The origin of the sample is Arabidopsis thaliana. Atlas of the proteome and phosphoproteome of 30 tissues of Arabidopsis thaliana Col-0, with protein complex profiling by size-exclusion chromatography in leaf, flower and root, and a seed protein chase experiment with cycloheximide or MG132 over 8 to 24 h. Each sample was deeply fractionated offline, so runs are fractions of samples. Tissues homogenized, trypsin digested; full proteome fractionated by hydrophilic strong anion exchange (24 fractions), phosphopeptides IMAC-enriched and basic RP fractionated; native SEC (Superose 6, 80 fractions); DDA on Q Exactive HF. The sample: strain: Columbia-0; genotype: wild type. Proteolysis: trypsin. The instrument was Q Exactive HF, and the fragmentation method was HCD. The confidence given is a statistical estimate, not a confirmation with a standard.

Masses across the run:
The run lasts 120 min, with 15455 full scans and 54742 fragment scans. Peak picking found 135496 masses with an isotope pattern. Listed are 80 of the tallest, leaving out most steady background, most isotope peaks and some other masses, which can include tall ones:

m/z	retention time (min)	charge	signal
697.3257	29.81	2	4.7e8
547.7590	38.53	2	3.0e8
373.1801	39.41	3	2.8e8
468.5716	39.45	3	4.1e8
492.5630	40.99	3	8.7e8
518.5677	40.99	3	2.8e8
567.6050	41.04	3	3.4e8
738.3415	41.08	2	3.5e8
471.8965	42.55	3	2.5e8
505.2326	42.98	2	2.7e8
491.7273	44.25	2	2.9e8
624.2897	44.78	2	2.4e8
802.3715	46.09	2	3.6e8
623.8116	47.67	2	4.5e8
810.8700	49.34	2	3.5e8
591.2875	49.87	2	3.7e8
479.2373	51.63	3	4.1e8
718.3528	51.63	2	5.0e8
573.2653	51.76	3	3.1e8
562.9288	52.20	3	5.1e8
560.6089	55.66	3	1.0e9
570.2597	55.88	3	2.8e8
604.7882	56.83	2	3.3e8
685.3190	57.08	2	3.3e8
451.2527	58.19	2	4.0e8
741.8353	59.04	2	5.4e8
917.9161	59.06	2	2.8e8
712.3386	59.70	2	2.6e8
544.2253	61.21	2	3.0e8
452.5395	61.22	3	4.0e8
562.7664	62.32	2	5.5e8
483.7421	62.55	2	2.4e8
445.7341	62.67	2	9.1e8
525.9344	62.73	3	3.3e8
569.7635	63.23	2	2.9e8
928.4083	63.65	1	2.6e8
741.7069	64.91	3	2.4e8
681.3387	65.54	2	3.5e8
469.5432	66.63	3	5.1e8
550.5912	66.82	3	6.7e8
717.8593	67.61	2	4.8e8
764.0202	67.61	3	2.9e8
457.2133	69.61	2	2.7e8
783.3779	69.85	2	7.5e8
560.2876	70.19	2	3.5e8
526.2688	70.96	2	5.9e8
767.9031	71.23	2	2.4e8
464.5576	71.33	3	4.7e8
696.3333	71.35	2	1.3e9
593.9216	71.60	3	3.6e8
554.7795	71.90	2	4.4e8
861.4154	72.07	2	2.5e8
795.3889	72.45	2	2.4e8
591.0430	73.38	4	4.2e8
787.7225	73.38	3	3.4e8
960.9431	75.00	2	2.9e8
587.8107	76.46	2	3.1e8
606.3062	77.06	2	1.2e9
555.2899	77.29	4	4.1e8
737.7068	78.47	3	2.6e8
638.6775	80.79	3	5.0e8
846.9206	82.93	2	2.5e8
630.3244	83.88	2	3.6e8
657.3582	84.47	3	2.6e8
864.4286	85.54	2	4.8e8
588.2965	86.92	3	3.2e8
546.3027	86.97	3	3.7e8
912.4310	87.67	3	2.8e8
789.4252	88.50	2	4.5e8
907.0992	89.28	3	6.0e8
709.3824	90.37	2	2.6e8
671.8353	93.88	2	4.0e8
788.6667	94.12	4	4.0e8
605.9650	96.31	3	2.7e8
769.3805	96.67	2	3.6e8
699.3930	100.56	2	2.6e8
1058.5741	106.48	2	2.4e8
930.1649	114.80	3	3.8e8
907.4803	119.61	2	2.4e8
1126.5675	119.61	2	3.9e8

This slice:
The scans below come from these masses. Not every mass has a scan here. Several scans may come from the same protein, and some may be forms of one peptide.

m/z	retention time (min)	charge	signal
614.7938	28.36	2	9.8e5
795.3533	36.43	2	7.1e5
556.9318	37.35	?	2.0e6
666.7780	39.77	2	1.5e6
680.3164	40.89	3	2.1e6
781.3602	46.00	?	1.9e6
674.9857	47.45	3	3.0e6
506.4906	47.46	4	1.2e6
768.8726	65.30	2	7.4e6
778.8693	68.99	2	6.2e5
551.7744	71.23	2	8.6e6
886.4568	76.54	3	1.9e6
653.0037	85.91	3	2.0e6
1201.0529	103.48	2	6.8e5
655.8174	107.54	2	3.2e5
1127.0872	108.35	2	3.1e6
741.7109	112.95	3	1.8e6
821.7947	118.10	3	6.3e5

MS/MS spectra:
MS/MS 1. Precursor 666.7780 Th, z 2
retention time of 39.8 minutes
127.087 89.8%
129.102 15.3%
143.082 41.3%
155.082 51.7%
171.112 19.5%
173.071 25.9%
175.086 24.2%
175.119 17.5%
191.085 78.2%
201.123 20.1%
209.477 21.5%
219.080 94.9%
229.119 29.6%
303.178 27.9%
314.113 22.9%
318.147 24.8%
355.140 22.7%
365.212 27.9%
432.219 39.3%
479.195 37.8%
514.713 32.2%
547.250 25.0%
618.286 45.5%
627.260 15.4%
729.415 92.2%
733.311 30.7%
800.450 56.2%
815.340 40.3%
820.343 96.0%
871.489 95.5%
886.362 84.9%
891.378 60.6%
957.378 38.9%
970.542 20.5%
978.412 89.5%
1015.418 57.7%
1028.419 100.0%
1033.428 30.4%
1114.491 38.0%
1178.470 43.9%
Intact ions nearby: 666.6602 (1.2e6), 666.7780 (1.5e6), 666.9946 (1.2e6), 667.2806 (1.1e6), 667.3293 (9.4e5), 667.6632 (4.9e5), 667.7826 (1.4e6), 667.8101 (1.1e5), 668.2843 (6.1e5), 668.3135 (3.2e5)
First choice: SMVEASTSDYDK
Estimated probability: 0.80
Next best: something unlisted (0.20)
Fragment ions:
129.102	y1-H2O+
191.085	a2+
219.080	b2+
318.147	b3+
627.260	y5+
815.340	y7+
1015.418	y9+
1114.491	y10+

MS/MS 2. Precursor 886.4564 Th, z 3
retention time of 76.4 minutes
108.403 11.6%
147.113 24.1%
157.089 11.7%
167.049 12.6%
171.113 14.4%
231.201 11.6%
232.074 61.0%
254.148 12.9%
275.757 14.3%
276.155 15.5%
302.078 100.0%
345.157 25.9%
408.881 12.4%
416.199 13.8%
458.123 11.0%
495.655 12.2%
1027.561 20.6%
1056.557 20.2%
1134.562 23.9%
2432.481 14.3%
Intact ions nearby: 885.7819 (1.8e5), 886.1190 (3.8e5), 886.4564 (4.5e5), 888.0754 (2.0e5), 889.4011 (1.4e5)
First choice: AC(cam)LAEGHETYVLQRPEIGLEIEK as its M+2 isotope
Estimated probability: 0.85
Next best: something unlisted (0.15)
Fragment ions:
147.113	y1+
232.074	b2+
276.155	y2+
345.157	b3+
416.199	b4+
1027.561	y9+

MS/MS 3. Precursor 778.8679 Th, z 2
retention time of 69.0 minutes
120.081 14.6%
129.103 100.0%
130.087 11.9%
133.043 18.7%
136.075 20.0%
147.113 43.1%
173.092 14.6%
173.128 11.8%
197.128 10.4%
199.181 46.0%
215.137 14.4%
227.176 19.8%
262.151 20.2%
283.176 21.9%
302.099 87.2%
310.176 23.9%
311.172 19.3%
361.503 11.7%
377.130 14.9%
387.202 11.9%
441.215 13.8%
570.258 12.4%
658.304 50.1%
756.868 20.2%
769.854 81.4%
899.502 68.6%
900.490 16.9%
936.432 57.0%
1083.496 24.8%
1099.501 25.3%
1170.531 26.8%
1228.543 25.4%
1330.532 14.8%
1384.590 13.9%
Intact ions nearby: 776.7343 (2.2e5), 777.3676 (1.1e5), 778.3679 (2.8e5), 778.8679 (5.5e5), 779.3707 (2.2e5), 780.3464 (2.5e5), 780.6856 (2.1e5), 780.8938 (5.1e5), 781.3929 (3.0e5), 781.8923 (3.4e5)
First choice: LLC(cam)SFSEESELSR
Estimated probability: 0.90
Fragment ions:
120.081	imm. F
133.043	imm. C(cam)
199.181	a2+
227.176	b2+
262.151	y2+
387.202	b3+
769.854	precursor-H2O++
936.432	y8+
1083.496	y9+
1170.531	y10+

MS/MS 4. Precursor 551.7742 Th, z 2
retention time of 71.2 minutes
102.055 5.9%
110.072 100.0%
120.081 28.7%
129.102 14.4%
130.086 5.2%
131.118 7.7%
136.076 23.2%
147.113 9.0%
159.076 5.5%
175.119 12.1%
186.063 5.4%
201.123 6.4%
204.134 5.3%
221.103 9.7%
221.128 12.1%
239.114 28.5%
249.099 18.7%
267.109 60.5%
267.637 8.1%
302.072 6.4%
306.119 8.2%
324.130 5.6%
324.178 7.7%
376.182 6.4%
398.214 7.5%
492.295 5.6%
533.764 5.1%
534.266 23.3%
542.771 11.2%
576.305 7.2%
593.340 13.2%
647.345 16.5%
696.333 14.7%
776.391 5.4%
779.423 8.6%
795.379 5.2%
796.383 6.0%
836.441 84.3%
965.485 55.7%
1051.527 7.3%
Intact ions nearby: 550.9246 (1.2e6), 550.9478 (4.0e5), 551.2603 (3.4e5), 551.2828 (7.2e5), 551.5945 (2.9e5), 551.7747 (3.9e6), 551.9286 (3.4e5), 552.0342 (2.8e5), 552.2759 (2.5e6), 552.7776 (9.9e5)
First choice: HEGWTGLFR
Estimated probability: 0.99
Fragment ions:
102.055	imm. E
110.072	imm. H
120.081	imm. F
159.076	TG internal
175.119	y1+
239.114	a2+
249.099	b2-H2O+
267.109	b2+
306.119	b3-H2O+
324.130	b3+
492.295	y4+
542.771	precursor-H2O++
593.340	y5+
779.423	y6+
836.441	y7+
965.485	y8+

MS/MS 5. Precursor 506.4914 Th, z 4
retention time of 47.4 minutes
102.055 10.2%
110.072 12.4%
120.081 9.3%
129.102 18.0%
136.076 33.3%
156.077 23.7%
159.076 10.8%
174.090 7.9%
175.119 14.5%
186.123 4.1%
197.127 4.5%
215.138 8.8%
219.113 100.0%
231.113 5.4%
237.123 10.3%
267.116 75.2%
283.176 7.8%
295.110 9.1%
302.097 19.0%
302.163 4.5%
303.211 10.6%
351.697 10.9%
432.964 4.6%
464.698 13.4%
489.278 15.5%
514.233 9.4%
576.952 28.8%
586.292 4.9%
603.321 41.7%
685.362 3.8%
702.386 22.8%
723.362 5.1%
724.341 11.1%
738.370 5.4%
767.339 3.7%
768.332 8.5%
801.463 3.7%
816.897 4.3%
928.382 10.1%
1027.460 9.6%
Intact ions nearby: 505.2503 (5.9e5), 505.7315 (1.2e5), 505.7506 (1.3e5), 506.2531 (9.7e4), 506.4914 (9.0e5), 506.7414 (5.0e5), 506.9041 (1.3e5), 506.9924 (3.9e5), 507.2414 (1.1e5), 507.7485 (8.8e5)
First choice: YMPGKEEEEEVVNGEKR
Estimated probability: 0.90
Fragment ions:
102.055	imm. E
136.076	imm. Y
175.119	y1+
186.123	GK internal
267.116	a2+
283.176	PGK internal
295.110	b2+
302.163	y5++
303.211	y2+
351.697	y6++
432.964	y15++++
489.278	y4+
576.952	y15+++
586.292	y5-NH3+
603.321	y5+
685.362	y6-NH3+
702.386	y6+
801.463	y7+

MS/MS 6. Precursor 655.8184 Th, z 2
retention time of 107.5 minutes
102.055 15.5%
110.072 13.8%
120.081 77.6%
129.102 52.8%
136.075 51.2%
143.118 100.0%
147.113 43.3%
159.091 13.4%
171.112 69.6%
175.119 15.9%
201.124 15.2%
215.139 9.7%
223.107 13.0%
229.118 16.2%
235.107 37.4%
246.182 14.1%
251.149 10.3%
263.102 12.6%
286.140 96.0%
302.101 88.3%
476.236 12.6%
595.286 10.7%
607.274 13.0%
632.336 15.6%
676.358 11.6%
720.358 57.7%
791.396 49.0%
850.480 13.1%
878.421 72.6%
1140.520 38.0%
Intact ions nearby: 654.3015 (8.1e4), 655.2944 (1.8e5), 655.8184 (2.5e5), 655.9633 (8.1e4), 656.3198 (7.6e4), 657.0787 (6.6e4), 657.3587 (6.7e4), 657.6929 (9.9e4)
First choice: GLDFSALMDDVK
Estimated probability: 0.99
Fragment ions:
120.081	imm. F
129.102	y1-H2O+
143.118	a2+
147.113	y1+
171.112	b2+
201.124	LD-CO internal
229.118	LD internal
235.107	FS internal
246.182	y2+
263.102	DF internal
286.140	b3+
476.236	y4+
607.274	y5+
720.358	y6+
791.396	y7+
878.421	y8+
1140.520	y10+

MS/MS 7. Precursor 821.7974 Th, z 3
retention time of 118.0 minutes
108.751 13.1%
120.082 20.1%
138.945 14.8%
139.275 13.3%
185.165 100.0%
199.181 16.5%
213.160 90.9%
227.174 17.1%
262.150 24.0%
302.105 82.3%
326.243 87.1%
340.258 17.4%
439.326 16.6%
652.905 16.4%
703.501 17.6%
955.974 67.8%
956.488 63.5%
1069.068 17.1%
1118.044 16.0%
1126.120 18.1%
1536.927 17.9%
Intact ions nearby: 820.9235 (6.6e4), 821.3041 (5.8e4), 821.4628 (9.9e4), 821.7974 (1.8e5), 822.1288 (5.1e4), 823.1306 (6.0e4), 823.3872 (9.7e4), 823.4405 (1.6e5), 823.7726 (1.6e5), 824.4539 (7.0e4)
First choice: LVLLLPVDHPLVSDFNLVTDSR as its M+1 isotope
Estimated probability: 0.60
Next best: something unlisted (0.40)
Fragment ions:
120.082	imm. F
185.165	a2+
199.181	LL-CO internal
213.160	b2+
227.174	LL internal
262.150	y2+
326.243	b3+
340.258	LLL internal
439.326	b4+
955.974	y17++
1069.068	y19++

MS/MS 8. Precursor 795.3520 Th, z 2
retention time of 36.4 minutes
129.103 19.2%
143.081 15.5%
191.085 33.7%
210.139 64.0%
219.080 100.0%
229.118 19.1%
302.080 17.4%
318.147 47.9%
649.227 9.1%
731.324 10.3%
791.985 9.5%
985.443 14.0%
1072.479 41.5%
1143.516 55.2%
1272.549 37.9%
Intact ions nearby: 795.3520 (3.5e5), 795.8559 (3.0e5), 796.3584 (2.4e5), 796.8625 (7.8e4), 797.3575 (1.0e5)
First choice: SMVEASTSDYDKEK
Estimated probability: 0.90
Fragment ions:
129.103	y1-H2O+
191.085	a2+
219.080	b2+
229.118	VE internal
318.147	b3+
985.443	y8+
1072.479	y9+
1143.516	y10+
1272.549	y11+

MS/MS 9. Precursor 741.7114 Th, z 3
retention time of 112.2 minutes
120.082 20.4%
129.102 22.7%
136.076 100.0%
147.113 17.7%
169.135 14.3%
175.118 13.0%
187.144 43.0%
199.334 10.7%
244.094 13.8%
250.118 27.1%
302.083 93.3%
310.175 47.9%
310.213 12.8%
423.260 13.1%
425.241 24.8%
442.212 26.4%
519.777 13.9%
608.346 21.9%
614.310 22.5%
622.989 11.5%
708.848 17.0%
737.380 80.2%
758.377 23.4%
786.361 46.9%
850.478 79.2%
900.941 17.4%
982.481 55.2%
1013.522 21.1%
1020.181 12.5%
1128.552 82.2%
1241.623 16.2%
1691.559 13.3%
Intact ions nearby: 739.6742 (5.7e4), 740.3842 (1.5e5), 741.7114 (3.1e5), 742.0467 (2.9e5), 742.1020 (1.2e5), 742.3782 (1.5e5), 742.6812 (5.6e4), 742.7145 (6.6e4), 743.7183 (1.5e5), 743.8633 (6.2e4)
First choice: GDPSKETAPVLDYLENALYK
Estimated probability: 0.99
Fragment ions:
129.102	y1-H2O+
136.076	imm. Y
147.113	y1+
244.094	EN internal
310.175	y2+
310.213	PVL internal
423.260	y3+
425.241	PVLD internal
442.212	b9++
608.346	y5+
614.310	PSKETA internal
737.380	y6+
786.361	b8+
850.478	y7+
900.941	b17++
982.481	b10+
1013.522	y8+
1128.552	y9+
1241.623	y10+

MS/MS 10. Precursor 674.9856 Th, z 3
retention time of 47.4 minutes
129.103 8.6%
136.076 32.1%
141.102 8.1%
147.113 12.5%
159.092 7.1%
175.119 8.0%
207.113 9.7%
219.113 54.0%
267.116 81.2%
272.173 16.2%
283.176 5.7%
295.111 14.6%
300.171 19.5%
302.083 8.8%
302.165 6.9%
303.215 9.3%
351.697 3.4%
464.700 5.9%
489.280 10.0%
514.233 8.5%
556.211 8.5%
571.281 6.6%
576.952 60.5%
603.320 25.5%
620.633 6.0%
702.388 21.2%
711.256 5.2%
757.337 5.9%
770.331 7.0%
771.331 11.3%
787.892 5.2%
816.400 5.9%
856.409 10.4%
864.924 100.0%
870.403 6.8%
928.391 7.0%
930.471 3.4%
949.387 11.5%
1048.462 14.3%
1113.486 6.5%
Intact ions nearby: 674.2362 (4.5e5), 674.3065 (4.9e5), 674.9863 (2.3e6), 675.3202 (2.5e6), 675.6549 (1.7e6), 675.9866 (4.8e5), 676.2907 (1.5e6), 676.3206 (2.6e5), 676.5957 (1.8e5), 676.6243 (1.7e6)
Same neutral mass as scan 5, in a different charge state and at about the same time. Shared peaks include scan 5's y1+, y2+, y4+, y5+, y5++, y6+, y6++ and y15+++.
First choice: YMPGKEEEEEVVNGEKR
Estimated probability: 0.99
Fragment ions:
136.076	imm. Y
175.119	y1+
267.116	a2+
283.176	PGK internal
295.111	b2+
302.165	y5++
303.215	y2+
351.697	y6++
489.280	y4+
576.952	y15+++
603.320	y5+
620.633	y16+++
702.388	y6+
787.892	y13++
816.400	y14++
856.409	y15-NH3++
864.924	y15++

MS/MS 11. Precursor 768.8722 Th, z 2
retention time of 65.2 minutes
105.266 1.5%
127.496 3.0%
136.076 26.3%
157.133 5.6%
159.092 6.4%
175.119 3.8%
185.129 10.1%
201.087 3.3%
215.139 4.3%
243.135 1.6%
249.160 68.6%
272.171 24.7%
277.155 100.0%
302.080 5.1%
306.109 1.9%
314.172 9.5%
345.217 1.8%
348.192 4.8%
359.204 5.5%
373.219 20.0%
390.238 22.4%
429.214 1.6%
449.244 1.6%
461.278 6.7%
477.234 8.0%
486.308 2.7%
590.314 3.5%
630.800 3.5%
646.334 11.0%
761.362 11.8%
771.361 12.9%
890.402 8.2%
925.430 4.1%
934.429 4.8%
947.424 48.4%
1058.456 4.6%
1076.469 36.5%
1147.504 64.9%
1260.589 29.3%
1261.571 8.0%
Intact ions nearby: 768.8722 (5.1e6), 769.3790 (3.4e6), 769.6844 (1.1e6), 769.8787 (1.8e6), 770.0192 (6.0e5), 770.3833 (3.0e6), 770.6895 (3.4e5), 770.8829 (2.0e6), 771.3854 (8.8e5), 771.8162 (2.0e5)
First choice: LYIAEGEDC(cam)ITPR
Estimated probability: 0.99
Fragment ions:
136.076	imm. Y
157.133	IA-CO internal
175.119	y1+
185.129	IA internal
201.087	AE internal
215.139	IT internal
249.160	a2+
272.171	y2+
277.155	b2+
314.172	IAE internal
348.192	YIA internal
373.219	y3+
390.238	b3+
461.278	b4+
477.234	YIAE internal
486.308	y4+
590.314	b5+
630.800	y11++
646.334	y5+
761.362	y6+
890.402	y7+
947.424	y8+
1058.456	y9-H2O+
1076.469	y9+
1147.504	y10+
1260.589	y11+

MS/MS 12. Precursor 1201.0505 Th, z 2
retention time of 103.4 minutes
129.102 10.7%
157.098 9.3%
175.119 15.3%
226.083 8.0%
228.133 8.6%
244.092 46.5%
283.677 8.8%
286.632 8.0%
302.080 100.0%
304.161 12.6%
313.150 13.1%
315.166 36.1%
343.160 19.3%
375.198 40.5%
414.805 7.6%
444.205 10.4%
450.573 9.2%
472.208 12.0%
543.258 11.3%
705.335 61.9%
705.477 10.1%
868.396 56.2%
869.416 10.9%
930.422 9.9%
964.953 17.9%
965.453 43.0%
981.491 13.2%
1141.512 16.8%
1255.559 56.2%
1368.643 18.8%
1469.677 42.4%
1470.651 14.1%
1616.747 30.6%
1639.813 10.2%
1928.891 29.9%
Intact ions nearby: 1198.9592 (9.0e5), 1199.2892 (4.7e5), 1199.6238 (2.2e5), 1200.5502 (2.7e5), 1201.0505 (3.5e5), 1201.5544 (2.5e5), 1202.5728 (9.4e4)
First choice: DAGVEPSQFTLNC(cam)IYGC(cam)LAER as its M+1 isotope
Estimated probability: 0.99
Fragment ions:
129.102	GV-CO internal
157.098	GV internal
175.119	y1+
226.083	b3-H2O+
228.133	LN internal
244.092	b3+
304.161	y2+
313.150	PSQ internal
315.166	a4+
343.160	b4+
375.198	y3+
472.208	b5+
705.335	y6+
868.396	y7+
964.953	y16++
965.453	y16++ isotope
981.491	y8+
1141.512	y9+
1255.559	y10+
1368.643	y11+
1469.677	y12+
1616.747	y13+
1928.891	y16+

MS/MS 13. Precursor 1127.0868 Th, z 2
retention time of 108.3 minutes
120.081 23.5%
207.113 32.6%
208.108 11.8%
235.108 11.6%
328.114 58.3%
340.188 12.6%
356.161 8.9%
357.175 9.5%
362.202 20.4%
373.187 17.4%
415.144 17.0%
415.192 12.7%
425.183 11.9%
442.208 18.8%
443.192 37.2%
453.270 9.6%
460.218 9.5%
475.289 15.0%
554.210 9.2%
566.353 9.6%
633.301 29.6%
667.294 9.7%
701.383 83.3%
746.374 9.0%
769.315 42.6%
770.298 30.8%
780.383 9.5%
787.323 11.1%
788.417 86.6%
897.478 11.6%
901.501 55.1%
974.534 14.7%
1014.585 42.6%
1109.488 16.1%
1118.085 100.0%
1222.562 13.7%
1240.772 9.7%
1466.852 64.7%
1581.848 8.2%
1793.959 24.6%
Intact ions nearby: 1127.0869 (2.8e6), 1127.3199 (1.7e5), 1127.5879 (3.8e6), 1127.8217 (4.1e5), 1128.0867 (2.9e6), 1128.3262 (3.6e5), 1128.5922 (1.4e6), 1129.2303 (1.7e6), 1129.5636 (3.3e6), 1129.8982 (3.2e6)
First choice: QPFSPDDPELLILSPELNTK
Estimated probability: 0.99
Fragment ions:
120.081	imm. F
207.113	FS-CO internal
208.108	b2-H2O+
235.108	FS internal
328.114	PDD internal
340.188	PEL internal
356.161	b3-NH3+
357.175	ELN internal
362.202	y3+
373.187	b3+
415.144	SPDD internal
442.208	b4-H2O+
443.192	b4-NH3+
453.270	PELL internal
460.218	b4+
475.289	y4+
554.210	PDDPE internal
566.353	PELLI internal
667.294	PDDPEL internal
701.383	y6+
769.315	b7-H2O+
770.298	b7-NH3+
787.323	b7+
788.417	y7+
897.478	y16++
901.501	y8+
1014.585	y9+
1109.488	b10-NH3+
1118.085	precursor-H2O++
1222.562	b11-NH3+
1240.772	y11+
1466.852	y13+
1793.959	y16+

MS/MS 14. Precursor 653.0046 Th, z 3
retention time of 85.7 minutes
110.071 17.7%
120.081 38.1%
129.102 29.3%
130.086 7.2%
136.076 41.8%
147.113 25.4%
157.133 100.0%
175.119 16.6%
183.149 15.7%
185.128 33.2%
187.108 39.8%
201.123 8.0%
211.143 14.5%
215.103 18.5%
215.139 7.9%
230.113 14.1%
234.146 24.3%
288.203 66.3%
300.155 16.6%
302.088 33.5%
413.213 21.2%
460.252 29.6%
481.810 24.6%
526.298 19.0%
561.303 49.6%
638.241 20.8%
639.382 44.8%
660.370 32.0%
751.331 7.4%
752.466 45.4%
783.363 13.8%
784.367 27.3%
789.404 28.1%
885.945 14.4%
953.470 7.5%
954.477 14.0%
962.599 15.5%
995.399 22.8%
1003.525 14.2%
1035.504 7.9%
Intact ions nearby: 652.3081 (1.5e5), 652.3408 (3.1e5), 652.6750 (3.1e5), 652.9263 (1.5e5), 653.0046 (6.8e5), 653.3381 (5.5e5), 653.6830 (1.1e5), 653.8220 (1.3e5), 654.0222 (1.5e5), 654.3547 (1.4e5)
First choice: TQKC(triox)ELEDPLILIHEK
Estimated probability: 0.85
Next best: something unlisted (0.15)
Fragment ions:
110.071	imm. H
129.102	y1-H2O+
130.086	y1-NH3+
147.113	y1+
230.113	b2+
413.213	y3+
481.810	y8++
526.298	y4+
638.241	b5+
639.382	y5+
751.331	b6+
752.466	y6+
962.599	y8+
995.399	b8+

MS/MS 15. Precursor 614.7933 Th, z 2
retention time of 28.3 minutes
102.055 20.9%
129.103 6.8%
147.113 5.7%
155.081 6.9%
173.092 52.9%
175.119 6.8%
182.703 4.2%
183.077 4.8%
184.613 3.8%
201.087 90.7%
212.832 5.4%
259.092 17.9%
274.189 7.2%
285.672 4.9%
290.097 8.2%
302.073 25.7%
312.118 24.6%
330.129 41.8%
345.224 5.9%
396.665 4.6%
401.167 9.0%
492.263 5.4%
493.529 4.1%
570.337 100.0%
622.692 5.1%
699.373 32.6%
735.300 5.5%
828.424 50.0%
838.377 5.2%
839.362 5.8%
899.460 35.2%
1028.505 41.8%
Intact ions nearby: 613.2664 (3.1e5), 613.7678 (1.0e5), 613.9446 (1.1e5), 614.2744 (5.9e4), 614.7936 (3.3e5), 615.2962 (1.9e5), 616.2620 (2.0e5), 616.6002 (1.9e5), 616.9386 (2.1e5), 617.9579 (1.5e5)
First choice: AEEAEEPQAVR
Estimated probability: 0.99
Fragment ions:
102.055	imm. E
173.092	a2+
175.119	y1+
183.077	b2-H2O+
201.087	b2+
259.092	EE internal
274.189	y2+
285.672	y5++
312.118	b3-H2O+
330.129	b3+
345.224	y3+
401.167	b4+
570.337	y5+
699.373	y6+
828.424	y7+
899.460	y8+
1028.505	y9+

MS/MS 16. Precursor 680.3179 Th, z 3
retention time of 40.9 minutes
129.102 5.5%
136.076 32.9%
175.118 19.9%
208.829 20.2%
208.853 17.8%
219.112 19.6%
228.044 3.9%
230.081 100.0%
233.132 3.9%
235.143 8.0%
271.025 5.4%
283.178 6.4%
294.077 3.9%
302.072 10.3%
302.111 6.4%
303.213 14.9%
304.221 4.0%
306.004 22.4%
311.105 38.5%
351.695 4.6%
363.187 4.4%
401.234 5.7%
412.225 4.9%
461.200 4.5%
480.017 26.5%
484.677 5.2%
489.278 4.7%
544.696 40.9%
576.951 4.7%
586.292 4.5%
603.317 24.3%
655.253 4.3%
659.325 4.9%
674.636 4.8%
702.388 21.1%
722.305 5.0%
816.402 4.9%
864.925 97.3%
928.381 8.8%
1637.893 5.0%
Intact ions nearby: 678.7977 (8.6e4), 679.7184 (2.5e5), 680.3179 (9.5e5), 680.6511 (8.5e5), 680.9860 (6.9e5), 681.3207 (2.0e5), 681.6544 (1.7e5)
Compared with scan 5, the neutral mass is about 16.00 Da heavier. Shared peaks include scan 5's y1+, y2+, y4+, y5+, y6+, y6++ and y15+++. Moved by the same mass: scan 5's b2+ to 311.105.
First choice: YM(ox)PGKEEEEEVVNGEKR
Estimated probability: 0.99
Fragment ions:
136.076	imm. Y
175.118	y1+
283.178	PGK internal
303.213	y2+
311.105	b2+
351.695	y6++
401.234	y7++
489.278	y4+
576.951	y15+++
586.292	y5-NH3+
603.317	y5+
659.325	y11++
674.636	precursor-NH3+++
702.388	y6+
722.305	b6+
816.402	y14++
864.925	y15++

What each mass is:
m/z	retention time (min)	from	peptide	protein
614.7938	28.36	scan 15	AEEAEEPQAVR	RH22
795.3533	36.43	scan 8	SMVEASTSDYDKEK	At2g33210
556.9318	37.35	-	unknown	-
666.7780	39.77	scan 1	SMVEASTSDYDK (uncertain)	At2g33210, if the peptide is right
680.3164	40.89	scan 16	YM(ox)PGKEEEEEVVNGEKR	BT1
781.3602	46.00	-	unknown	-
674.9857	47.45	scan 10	YMPGKEEEEEVVNGEKR	BT1
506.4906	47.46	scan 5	YMPGKEEEEEVVNGEKR	BT1
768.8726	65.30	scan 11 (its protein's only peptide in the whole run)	LYIAEGEDC(cam)ITPR	CML38 (rests on one peptide)
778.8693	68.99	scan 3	LLC(cam)SFSEESELSR	At5g08310
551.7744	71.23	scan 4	HEGWTGLFR	BT1
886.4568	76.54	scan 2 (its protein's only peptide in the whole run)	AC(cam)LAEGHETYVLQRPEIGLEIEK as its M+2 isotope	PRR1 (rests on one peptide)
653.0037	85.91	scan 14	TQKC(triox)ELEDPLILIHEK	At2g33210
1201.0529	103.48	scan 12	DAGVEPSQFTLNC(cam)IYGC(cam)LAER as its M+1 isotope	At5g08310
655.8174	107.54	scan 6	GLDFSALMDDVK	ASP1
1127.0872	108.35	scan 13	QPFSPDDPELLILSPELNTK	At5g08310
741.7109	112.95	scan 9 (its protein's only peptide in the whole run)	GDPSKETAPVLDYLENALYK	GSTL3 (rests on one peptide)
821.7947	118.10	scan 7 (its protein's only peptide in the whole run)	LVLLLPVDHPLVSDFNLVTDSR as its M+1 isotope (uncertain)	Uncharacterized protein (A0A178VIC6), if the peptide is right (rests on one peptide)

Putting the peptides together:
- Scans 3, 12 and 13: 3 peptides of Putative pentatricopeptide repeat-containing protein At5g08310, mitochondrial (At5g08310, P0C8Q6). These scans cover residues 55-74, 359-371 and 502-522 of its 832 residues.
- Scans 4, 5, 10 and 16: 2 peptides of Adenine nucleotide transporter BT1, chloroplastic/mitochondrial (BT1, Q9SUV1). These scans cover residues 76-92 and 157-165 of its 392 residues.
- Scans 8 and 14: 2 peptides of Chaperonin CPN60-like 1, mitochondrial (At2g33210, Q8L7B5). These scans cover residues 241-256 and 382-395 of its 585 residues. Scan 1 may belong here too.